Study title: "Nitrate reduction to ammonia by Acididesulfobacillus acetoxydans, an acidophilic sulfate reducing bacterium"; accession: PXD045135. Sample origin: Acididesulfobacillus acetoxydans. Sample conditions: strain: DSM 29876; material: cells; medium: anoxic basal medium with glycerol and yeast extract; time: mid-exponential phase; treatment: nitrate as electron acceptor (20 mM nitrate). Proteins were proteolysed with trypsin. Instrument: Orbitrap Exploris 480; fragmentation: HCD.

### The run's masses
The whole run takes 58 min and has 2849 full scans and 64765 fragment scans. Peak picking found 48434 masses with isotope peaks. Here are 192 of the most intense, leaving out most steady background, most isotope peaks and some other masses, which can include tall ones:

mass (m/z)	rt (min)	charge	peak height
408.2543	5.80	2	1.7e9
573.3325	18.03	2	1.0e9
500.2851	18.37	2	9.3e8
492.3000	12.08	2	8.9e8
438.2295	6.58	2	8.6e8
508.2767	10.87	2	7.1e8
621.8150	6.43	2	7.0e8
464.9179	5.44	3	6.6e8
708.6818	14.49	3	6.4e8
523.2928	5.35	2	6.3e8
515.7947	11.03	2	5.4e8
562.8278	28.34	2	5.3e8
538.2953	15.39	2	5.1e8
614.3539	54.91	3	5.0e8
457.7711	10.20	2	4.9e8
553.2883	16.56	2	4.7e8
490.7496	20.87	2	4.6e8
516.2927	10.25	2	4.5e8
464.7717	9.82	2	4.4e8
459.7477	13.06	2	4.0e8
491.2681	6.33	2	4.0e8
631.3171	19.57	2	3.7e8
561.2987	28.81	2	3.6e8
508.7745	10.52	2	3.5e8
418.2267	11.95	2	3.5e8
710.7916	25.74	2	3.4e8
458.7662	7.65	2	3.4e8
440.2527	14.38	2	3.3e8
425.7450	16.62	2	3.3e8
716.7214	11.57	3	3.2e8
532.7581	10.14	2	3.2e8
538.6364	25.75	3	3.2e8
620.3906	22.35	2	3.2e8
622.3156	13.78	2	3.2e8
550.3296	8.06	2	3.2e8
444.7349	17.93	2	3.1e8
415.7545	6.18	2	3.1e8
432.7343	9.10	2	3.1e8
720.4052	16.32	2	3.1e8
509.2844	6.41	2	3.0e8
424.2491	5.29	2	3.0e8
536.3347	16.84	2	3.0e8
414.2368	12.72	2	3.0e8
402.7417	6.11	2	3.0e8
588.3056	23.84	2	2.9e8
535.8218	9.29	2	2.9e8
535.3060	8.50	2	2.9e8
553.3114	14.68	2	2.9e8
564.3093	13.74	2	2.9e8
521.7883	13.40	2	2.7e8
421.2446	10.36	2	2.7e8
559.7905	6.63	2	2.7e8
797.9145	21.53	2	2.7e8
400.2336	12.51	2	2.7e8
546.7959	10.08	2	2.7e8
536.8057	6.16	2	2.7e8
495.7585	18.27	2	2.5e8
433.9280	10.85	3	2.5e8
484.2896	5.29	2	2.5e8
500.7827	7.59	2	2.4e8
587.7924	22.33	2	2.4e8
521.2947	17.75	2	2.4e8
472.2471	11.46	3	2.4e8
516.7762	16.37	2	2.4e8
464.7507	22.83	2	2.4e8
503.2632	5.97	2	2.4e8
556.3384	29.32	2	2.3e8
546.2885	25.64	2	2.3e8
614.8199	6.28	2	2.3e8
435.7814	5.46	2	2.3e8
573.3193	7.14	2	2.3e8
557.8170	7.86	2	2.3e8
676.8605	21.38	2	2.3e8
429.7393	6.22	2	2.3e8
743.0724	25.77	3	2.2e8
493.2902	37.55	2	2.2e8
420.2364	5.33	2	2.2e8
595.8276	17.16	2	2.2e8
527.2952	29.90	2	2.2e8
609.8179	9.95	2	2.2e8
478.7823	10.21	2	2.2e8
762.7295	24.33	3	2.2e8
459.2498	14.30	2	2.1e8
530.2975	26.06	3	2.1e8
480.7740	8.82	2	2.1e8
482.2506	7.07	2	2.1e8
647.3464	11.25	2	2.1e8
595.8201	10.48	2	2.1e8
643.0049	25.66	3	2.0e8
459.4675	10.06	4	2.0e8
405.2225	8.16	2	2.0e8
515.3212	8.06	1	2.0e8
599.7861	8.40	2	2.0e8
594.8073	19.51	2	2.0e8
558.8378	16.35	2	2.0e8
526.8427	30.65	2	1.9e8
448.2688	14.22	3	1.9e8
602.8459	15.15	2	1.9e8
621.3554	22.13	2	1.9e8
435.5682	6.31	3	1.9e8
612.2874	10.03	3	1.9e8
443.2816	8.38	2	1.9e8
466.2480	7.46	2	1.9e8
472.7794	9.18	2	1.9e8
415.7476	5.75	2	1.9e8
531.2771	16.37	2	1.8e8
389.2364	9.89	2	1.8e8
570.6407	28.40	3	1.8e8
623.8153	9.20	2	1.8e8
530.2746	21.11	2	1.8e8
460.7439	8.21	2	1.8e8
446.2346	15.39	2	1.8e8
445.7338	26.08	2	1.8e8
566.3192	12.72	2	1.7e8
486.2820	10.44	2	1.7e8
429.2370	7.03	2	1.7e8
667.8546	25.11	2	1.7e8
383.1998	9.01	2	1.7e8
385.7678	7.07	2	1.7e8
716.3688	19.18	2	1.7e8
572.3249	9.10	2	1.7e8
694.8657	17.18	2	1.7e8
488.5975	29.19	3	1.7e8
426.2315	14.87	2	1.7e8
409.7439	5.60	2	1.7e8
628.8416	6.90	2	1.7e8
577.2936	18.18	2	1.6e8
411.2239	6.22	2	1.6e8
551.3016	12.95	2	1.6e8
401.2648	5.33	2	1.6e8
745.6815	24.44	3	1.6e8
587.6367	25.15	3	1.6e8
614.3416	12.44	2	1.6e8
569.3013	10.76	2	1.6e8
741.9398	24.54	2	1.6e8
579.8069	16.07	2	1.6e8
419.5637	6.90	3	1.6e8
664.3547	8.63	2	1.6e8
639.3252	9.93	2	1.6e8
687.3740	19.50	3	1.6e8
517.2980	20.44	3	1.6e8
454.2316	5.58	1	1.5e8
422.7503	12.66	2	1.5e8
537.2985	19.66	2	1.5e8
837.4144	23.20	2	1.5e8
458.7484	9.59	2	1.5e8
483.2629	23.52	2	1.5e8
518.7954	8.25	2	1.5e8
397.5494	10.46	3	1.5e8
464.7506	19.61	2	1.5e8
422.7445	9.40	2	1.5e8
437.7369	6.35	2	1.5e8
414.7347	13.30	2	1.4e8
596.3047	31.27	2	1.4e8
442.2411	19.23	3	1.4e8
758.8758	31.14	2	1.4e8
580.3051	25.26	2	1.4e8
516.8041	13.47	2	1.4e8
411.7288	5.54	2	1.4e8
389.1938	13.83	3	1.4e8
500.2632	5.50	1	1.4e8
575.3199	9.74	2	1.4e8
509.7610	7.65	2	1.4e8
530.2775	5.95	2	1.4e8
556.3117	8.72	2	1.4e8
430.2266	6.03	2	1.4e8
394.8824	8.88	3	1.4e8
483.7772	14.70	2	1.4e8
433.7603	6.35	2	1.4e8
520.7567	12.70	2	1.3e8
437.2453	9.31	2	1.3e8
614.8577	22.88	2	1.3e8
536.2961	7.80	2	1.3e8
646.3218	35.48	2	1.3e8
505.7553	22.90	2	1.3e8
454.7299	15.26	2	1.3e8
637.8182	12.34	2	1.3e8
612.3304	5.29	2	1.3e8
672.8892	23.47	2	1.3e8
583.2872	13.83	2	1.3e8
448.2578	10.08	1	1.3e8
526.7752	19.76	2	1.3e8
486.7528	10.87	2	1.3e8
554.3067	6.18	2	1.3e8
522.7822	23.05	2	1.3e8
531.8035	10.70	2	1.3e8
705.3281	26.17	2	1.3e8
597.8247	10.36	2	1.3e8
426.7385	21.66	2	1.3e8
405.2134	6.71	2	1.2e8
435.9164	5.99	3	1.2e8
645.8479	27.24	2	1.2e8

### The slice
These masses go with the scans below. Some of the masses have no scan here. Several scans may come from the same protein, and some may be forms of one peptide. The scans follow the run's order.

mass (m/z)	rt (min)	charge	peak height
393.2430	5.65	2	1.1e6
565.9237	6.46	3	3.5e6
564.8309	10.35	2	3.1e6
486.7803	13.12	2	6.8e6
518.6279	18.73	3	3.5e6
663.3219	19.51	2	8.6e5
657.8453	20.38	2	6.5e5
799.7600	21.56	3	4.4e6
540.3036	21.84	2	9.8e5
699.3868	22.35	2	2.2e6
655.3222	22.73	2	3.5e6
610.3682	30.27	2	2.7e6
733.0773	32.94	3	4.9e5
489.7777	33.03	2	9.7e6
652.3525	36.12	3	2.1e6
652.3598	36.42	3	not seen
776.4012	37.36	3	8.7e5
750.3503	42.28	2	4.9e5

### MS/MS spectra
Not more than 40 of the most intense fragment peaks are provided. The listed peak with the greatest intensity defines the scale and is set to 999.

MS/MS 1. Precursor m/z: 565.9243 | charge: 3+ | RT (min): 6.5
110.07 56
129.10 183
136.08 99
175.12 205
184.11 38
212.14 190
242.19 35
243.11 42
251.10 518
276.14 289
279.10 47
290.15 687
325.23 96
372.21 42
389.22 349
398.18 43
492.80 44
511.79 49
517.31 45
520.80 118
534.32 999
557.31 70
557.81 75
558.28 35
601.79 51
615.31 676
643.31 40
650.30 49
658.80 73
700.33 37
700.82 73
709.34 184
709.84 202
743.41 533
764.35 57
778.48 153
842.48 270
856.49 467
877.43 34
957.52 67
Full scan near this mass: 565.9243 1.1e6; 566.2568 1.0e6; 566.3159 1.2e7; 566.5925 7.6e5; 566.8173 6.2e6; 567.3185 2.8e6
Proposed peptide: DYTNSTHLTHQHQGG, highly likely, 90%
Annotation: 251.10 [a2], 709.84 [y13^2 13C], 709.34 [y13^2], 136.08 [imm(Y)], 700.82 [y13-NH3^2], 764.35 [y7], 110.07 [imm(H)], 601.79 [y11^2], 650.30 [y12-NH3^2], 279.10 [b2], 398.18 [y4], 243.11 [y3-H2O], 700.33 [y13-H2O^2], 877.43 [y8]
Probably co-isolated: M(ox)KIKPLDDR [z=2] - 175.12 [y1], 276.14 [b2], 290.15 [y2], 389.22 [b3], 615.31 [y5], 743.41 [y6], 842.48 [b7], 856.49 [y7]

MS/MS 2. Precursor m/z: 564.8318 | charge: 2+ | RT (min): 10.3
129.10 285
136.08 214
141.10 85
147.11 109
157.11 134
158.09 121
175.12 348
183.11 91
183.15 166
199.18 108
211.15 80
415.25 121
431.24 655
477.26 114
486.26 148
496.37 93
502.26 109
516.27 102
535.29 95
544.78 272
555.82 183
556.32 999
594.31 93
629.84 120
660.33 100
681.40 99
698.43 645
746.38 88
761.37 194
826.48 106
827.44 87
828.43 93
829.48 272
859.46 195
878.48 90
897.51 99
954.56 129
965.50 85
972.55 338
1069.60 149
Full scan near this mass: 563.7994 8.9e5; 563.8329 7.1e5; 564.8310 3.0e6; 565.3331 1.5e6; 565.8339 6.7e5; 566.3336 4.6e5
Proposed peptide: RILISDQAGR, almost certain, 99%
Annotation: 556.32 [prec-NH3^2], 431.24 [y4], 698.43 [b6], 175.12 [y1], 972.55 [y9], 859.46 [y8], 555.82 [prec-H2O^2], 157.11 [y1-H2O], 158.09 [y1-NH3], 826.48 [b7], 681.40 [b6-NH3], 496.37 [b4], 746.38 [y7]

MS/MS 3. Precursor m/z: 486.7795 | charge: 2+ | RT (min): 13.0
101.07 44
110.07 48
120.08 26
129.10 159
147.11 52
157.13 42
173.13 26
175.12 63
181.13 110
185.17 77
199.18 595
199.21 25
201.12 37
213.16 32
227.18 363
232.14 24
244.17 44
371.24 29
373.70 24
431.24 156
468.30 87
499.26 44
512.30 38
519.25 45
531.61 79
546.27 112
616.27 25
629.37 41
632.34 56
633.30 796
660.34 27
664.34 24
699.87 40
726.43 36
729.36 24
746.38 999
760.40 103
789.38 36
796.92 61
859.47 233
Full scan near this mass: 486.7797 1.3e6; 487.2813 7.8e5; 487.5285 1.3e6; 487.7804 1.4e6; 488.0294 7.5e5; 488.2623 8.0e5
Compared with scan 2, the neutral mass is about 156.10 Da lighter. Shared peaks include scan 2's y1, y4, y7 and y8.
Proposed peptide: ILISDQAGR, almost certain, 99%
Annotation: 746.38 [y7], 633.30 [y6], 199.18 [a2], 227.18 [b2], 859.47 [y8], 431.24 [y4], 546.27 [y5], 175.12 [y1], 101.07 [imm(Q)], 201.12 [IS internal], 173.13 [IS-CO internal], 616.27 [y6-NH3], 373.70 [y7^2], 729.36 [y7-NH3], 232.14 [y2]

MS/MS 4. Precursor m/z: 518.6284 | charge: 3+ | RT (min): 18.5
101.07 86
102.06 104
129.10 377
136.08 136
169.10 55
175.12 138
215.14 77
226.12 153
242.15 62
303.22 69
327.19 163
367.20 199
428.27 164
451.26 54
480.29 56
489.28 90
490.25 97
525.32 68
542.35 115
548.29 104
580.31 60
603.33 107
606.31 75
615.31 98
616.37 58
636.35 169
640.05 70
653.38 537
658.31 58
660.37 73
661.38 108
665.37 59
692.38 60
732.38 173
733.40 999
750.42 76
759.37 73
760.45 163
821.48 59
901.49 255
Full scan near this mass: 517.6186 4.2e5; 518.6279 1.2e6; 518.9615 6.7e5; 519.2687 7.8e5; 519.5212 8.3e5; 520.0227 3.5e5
Proposed peptide: KWLPQPAPFGEKR, almost certain, 99%
Annotation: 733.40 [y6], 653.38 [b5], 901.49 [y8], 367.20 [y6^2], 636.35 [y5], 428.27 [b3], 327.19 [b5^2], 226.12 [PQ internal], 175.12 [y1], 102.06 [imm(E)], 489.28 [y4], 101.07 [imm(Q)], 303.22 [y2], 525.32 [b4], 821.48 [b7], 169.10 [PA internal], 451.26 [y8^2]

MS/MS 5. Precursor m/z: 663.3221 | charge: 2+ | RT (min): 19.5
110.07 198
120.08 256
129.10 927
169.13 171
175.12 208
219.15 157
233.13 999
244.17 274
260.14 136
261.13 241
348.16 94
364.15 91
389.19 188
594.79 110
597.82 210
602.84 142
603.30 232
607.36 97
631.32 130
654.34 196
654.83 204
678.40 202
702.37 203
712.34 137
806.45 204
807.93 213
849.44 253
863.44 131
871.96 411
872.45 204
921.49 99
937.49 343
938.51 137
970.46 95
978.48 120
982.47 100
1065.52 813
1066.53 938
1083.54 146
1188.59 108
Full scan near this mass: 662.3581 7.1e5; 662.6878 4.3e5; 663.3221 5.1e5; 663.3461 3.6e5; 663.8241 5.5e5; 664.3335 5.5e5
Proposed peptide: M(ox)ISEFVTEEPK, almost certain, 99%
Annotation: 233.13 [a2], 1066.53 [y9 13C], 129.10 [y1-H2O], 1065.52 [y9], 244.17 [y2], 120.08 [imm(F)], 849.44 [y7], 261.13 [b2], 603.30 [y5], 702.37 [y6], 631.32 [prec-CH4SO^2], 978.48 [y8], 348.16 [b3], 364.15 [SEF internal]
Probably co-isolated: MKEMQAYIGVR [z=2] - 175.12 [y1], 260.14 [b2], 389.19 [b3], 607.36 [y5], 678.40 [y6], 806.45 [y7], 937.49 [y8]

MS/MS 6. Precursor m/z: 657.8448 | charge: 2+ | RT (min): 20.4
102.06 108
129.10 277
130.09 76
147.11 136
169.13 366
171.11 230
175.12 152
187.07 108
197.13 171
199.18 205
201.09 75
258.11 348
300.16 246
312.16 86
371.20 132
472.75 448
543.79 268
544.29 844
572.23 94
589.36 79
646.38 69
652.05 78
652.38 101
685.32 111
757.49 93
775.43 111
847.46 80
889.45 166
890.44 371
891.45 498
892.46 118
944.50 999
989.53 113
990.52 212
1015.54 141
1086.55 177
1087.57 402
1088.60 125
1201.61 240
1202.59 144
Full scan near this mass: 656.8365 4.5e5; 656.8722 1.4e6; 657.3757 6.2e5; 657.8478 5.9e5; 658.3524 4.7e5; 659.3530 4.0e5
Proposed peptide: IGEAPEESEILK, almost certain, 99%
Annotation: 944.50 [y8], 472.75 [y8^2], 258.11 [GEA internal], 129.10 [y1-H2O], 300.16 [b3], 1201.61 [y11], 171.11 [b2], 1015.54 [y9], 147.11 [y1], 371.20 [b4], 102.06 [imm(E)], 589.36 [y5], 130.09 [y1-NH3]

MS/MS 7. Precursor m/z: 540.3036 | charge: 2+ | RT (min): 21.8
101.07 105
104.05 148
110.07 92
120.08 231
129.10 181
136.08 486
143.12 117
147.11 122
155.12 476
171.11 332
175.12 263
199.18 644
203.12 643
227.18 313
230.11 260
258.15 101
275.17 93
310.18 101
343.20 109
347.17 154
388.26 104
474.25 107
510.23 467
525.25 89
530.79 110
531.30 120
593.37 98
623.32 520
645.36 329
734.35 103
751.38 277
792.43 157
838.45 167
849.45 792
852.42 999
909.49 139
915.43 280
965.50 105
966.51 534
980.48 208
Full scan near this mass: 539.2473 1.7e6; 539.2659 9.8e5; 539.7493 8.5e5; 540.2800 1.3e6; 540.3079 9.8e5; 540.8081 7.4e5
Proposed peptide: IGAGGMAIVYK, almost certain, 98%
Annotation: 966.51 [y10], 136.08 [imm(Y)], 171.11 [b2], 129.10 [y1-H2O], 838.45 [y8], 104.05 [imm(M)], 909.49 [y9], 147.11 [y1], 531.30 [prec-H2O^2], 143.12 [a2], 310.18 [y2], 593.37 [y5]
Probably co-isolated: LLTQLYGDR [z=2] - 175.12 [y1], 227.18 [b2], 347.17 [y3], 510.23 [y4], 623.32 [y5], 751.38 [y6], 852.42 [y7], 965.50 [y8]

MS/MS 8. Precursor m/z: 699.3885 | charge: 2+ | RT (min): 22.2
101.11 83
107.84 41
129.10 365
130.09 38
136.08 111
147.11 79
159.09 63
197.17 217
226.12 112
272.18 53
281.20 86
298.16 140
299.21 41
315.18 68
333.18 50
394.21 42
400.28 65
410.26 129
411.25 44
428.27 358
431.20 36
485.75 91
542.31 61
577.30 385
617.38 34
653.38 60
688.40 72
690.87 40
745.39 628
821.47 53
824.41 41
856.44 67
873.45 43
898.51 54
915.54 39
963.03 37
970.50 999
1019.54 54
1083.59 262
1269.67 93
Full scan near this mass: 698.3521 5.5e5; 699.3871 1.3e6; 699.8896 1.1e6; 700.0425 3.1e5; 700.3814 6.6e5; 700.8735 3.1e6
Against scan 4, this peptide measures about 156.10 Da lighter. Shared peaks include that scan's b3, b5 and b7. Moved by the same mass: scan 4's y2 to 147.11 (y1 here), y4 to 333.18 (y3 here), y6 to 577.30 (y5 here), y8 to 745.39 (y7 here).
Proposed peptide: KWLPQPAPFGEK, almost certain, 99%
Annotation: 970.50 [y9], 745.39 [y7], 577.30 [y5], 129.10 [y1-H2O], 428.27 [b3], 1083.59 [y10], 298.16 [b2-NH3], 410.26 [b3-H2O], 226.12 [PQ internal], 1269.67 [y11], 485.75 [y9^2], 101.11 [a1], 147.11 [y1], 315.18 [b2], 856.44 [y8-NH3], 400.28 [a3], 159.09 [imm(W)], 653.38 [b5], 821.47 [b7], 333.18 [y3], 873.45 [y8], 394.21 [PQPA internal], 690.87 [prec-NH3^2], 130.09 [y1-NH3], 431.20 [PFGE internal]

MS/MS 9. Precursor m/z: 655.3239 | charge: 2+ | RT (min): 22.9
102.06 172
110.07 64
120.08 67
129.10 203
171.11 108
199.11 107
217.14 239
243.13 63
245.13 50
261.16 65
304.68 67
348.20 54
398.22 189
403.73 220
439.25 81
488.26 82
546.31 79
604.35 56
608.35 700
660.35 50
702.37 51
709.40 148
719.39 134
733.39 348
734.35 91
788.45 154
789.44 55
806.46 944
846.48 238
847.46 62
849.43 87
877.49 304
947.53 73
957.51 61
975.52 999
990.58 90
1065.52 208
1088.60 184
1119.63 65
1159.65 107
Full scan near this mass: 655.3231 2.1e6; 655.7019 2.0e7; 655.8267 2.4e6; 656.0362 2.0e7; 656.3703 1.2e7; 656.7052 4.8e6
Compared with scan 5, this peptide measures about 16.00 Da lighter. Shared peaks include scan 5's y6, y7 and y9. Moved by the same mass: that scan's b2 to 245.13.
Proposed peptide: MISEFVTEEPK, highly likely, 90%
Annotation: 217.14 [a2], 1065.52 [y9], 129.10 [y1-H2O], 102.06 [imm(E)], 849.43 [y7], 120.08 [imm(F)], 702.37 [y6], 245.13 [b2]
Probably co-isolated: KIFSQELEIAPTPLHNK [z=3] - 261.16 [y2], 398.22 [y3], 604.35 [b5], 608.35 [y5], 709.40 [y6], 733.39 [b6], 806.46 [y7], 846.48 [b7], 877.49 [y8], 975.52 [b8], 1088.60 [b9]

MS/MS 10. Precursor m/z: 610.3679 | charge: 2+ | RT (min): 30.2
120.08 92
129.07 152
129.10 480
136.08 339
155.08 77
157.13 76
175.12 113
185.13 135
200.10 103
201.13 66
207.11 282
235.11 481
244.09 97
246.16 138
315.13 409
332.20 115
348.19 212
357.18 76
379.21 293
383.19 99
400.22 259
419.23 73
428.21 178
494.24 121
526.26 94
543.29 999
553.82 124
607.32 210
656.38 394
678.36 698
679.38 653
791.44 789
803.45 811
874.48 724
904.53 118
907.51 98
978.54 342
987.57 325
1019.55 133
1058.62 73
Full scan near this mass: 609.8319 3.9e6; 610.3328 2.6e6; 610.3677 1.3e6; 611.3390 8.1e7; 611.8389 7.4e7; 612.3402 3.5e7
Proposed peptide: IKALDPLFFR, highly likely, 90%
Annotation: 978.54 [y8], 553.82 [y9^2], 175.12 [y1], 907.51 [y7], 120.08 [imm(F)]
Probably co-isolated: AGADIIAIDGFR [z=2] - 129.07 [b2], 200.10 [b3], 315.13 [b4], 379.21 [y3], 428.21 [b5], 494.24 [y4], 607.32 [y5], 678.36 [y6], 791.44 [y7], 904.53 [y8], 1019.55 [y9]

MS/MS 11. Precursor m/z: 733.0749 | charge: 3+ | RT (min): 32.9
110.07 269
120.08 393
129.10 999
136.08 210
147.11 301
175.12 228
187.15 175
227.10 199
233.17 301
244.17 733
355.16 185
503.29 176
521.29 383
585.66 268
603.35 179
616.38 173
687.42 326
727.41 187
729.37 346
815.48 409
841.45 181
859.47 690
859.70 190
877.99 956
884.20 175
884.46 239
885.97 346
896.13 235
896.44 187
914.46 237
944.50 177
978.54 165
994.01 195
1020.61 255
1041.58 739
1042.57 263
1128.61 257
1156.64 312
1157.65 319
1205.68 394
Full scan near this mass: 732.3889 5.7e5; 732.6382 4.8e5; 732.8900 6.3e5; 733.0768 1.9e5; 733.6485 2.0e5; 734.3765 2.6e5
Proposed peptide: EIIREFAPLSPEQAINLTR, almost certain, 99%
Annotation: 1041.58 [y9], 859.47 [b7], 815.48 [y7], 120.08 [imm(F)], 521.29 [y9^2], 687.42 [y6], 1157.65 [b10 13C], 1156.64 [b10], 1128.61 [y10], 175.12 [y1], 355.16 [PEQ internal], 841.45 [b7-H2O], 944.50 [y8], 503.29 [y4], 616.38 [y5]

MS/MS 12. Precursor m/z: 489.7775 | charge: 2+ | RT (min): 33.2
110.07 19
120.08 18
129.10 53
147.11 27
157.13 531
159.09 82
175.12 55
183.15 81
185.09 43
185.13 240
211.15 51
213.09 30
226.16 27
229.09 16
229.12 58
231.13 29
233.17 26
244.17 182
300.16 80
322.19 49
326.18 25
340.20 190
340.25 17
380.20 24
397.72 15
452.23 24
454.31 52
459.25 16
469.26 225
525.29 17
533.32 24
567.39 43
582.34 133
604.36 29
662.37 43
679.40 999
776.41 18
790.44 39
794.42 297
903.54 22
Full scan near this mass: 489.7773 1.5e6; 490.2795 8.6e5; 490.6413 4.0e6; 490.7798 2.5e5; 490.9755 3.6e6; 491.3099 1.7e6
Proposed peptide: ALDPLFFR, almost certain, 99%
Annotation: 679.40 [y5], 157.13 [a2], 794.42 [y6], 185.13 [b2], 469.26 [y3], 340.20 [y5^2], 582.34 [y4], 183.15 [PL-CO internal], 300.16 [b3], 229.12 [LD internal], 175.12 [y1], 211.15 [PL internal], 322.19 [y2], 185.09 [DP-CO internal], 662.37 [y5-NH3], 213.09 [DP internal], 452.23 [y3-NH3], 776.41 [y6-H2O], 120.08 [imm(F)], 397.72 [y6^2]
Probably co-isolated: KHPGIAWLLPIPK [z=3] - 147.11 [y1], 244.17 [y2], 454.31 [y4], 567.39 [y5], 604.36 [b6], 790.44 [b7]

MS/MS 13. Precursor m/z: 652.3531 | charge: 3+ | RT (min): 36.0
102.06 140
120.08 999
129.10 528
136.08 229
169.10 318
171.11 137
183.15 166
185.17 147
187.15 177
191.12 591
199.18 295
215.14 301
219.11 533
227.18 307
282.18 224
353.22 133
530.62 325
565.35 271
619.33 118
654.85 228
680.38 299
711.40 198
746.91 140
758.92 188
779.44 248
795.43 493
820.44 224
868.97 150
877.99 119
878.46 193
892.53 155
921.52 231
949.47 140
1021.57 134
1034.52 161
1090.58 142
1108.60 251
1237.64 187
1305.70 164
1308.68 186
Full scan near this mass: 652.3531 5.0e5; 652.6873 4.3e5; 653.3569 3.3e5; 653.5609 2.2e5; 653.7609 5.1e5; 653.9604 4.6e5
Proposed peptide: AFFPALAESELVDYKVR, almost certain, 99%
Annotation: 120.08 [imm(F)], 191.12 [a2], 219.11 [b2], 795.43 [y14^2], 169.10 [PA internal], 680.38 [y5], 565.35 [y4], 1108.60 [y9], 779.44 [y6], 136.08 [imm(Y)], 654.85 [y11^2], 282.18 [PAL internal], 711.40 [y12^2], 1237.64 [y10], 1308.68 [y11], 892.53 [y7], 868.97 [y15^2], 1090.58 [y9-H2O], 746.91 [y13^2], 102.06 [imm(E)], 1021.57 [y8], 353.22 [PALA internal], 619.33 [y10^2]

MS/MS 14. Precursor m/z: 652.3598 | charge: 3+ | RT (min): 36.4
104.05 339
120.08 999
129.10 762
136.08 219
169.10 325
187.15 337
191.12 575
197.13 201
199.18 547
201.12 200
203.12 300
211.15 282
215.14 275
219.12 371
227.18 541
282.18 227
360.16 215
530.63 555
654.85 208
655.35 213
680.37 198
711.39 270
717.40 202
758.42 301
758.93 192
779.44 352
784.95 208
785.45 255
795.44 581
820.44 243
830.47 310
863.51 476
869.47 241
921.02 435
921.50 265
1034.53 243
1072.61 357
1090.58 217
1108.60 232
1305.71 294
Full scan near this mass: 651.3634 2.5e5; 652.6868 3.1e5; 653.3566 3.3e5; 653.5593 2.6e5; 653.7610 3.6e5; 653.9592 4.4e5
The same precursor as scan 13 and at about the same time. The peaks in common include scan 13's b2, y5, y6, y9, y11^2, y12^2 and y14^2.
Proposed peptide: AFFPALAESELVDYKVR, highly likely, 90%
Annotation: 120.08 [imm(F)], 795.44 [y14^2], 191.12 [a2], 530.63 [y14^3], 219.12 [b2], 779.44 [y6], 711.39 [y12^2], 1108.60 [y9], 282.18 [PAL internal], 136.08 [imm(Y)], 1090.58 [y9-H2O], 655.35 [y11^2 13C], 654.85 [y11^2], 680.37 [y5]

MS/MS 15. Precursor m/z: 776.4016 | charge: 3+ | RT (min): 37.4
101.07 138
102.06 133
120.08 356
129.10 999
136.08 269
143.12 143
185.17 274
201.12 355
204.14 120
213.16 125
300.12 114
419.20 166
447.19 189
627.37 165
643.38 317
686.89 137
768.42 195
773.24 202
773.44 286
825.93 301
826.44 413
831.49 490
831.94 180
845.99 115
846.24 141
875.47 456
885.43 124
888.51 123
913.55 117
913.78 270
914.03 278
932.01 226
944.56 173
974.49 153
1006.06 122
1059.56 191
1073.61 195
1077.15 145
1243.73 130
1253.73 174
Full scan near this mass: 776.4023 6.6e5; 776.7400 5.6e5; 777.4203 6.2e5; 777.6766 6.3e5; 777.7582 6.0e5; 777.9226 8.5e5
Proposed peptide: ETSFLVDYEGLELPNKGFIR, highly likely, 90%
Annotation: 831.49 [y7], 875.47 [y15^2], 826.44 [y14^2 13C], 120.08 [imm(F)], 825.93 [y14^2], 136.08 [imm(Y)], 932.01 [y16^2], 768.42 [y13^2], 1073.61 [y9], 447.19 [b4-H2O], 944.56 [y8], 686.89 [y12^2], 102.06 [a1], 300.12 [b3-H2O]

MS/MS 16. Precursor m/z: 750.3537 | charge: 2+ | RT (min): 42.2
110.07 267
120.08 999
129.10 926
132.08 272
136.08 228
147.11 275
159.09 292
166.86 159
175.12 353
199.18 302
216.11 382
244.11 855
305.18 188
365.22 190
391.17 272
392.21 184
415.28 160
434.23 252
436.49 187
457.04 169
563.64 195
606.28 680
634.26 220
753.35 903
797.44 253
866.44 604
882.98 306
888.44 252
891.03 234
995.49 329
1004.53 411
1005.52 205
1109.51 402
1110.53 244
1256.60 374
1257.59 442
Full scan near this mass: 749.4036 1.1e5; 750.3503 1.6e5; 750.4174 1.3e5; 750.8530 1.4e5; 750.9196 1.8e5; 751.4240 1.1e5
Proposed peptide: GWFNELFGDEGTK, highly likely, 90%
Annotation: 120.08 [imm(F)], 129.10 [y1-H2O], 753.35 [y7], 244.11 [b2], 606.28 [y6], 866.44 [y8], 1109.51 [y10], 216.11 [a2], 1256.60 [y11], 995.49 [y9], 159.09 [imm(W)], 147.11 [y1], 391.17 [FNE internal], 434.23 [y4], 634.26 [b5], 305.18 [y3]

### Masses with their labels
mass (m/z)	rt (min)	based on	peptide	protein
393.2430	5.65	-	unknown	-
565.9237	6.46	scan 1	DYTNSTHLTHQHQGG	Coat F domain (A0A8S0W716)
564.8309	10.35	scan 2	RILISDQAGR	Citramalate synthase (A0A8S0VVG6)
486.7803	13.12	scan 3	ILISDQAGR	Citramalate synthase (A0A8S0VVG6)
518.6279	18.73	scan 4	KWLPQPAPFGEKR	CRISPR-associated protein, Cmr3 (A0A8S0Y4A1)
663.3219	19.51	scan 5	M(ox)ISEFVTEEPK	CRISPR-associated protein, Cmr3 (A0A8S0Y4A1)
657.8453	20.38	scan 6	IGEAPEESEILK	Citramalate synthase (A0A8S0VVG6)
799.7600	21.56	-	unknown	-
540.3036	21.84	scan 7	IGAGGMAIVYK	non-specific serine/threonine protein kinase (A0A8S0WHJ5)
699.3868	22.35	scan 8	KWLPQPAPFGEK	CRISPR-associated protein, Cmr3 (A0A8S0Y4A1)
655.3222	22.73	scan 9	MISEFVTEEPK	CRISPR-associated protein, Cmr3 (A0A8S0Y4A1)
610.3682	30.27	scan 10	IKALDPLFFR	CRISPR-associated protein, Cmr3 (A0A8S0Y4A1)
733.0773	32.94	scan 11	EIIREFAPLSPEQAINLTR	non-specific serine/threonine protein kinase (A0A8S0WHJ5)
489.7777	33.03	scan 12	ALDPLFFR	CRISPR-associated protein, Cmr3 (A0A8S0Y4A1)
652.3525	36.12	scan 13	AFFPALAESELVDYKVR	Citramalate synthase (A0A8S0VVG6)
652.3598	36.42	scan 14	AFFPALAESELVDYKVR	Citramalate synthase (A0A8S0VVG6)
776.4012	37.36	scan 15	ETSFLVDYEGLELPNKGFIR	CRISPR-associated protein, Cmr3 (A0A8S0Y4A1)
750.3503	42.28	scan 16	GWFNELFGDEGTK	Coat F domain (A0A8S0W716)

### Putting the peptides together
- Scans 1 and 16: 2 peptides of Coat F domain (DEACI_0531, A0A8S0W716). These scans cover residues 2-14 and 88-102 of its 102 residues.
- Scans 2, 3, 6, 13 and 14: 4 peptides of Citramalate synthase (DEACI_0065, A0A8S0VVG6). These scans cover residues 140-151, 388-397 and 511-527 of its 585 residues.
- Scans 4, 5, 8, 9, 10, 12 and 15: 6 peptides of CRISPR-associated protein, Cmr3 (DEACI_0432, A0A8S0Y4A1). These scans cover residues 5-14, 156-166, 203-222 and 238-250 of its 361 residues.
- Scans 7 and 11: 2 peptides of non-specific serine/threonine protein kinase (DEACI_0839, A0A8S0WHJ5). These scans cover residues 15-25 and 96-114 of its 565 residues.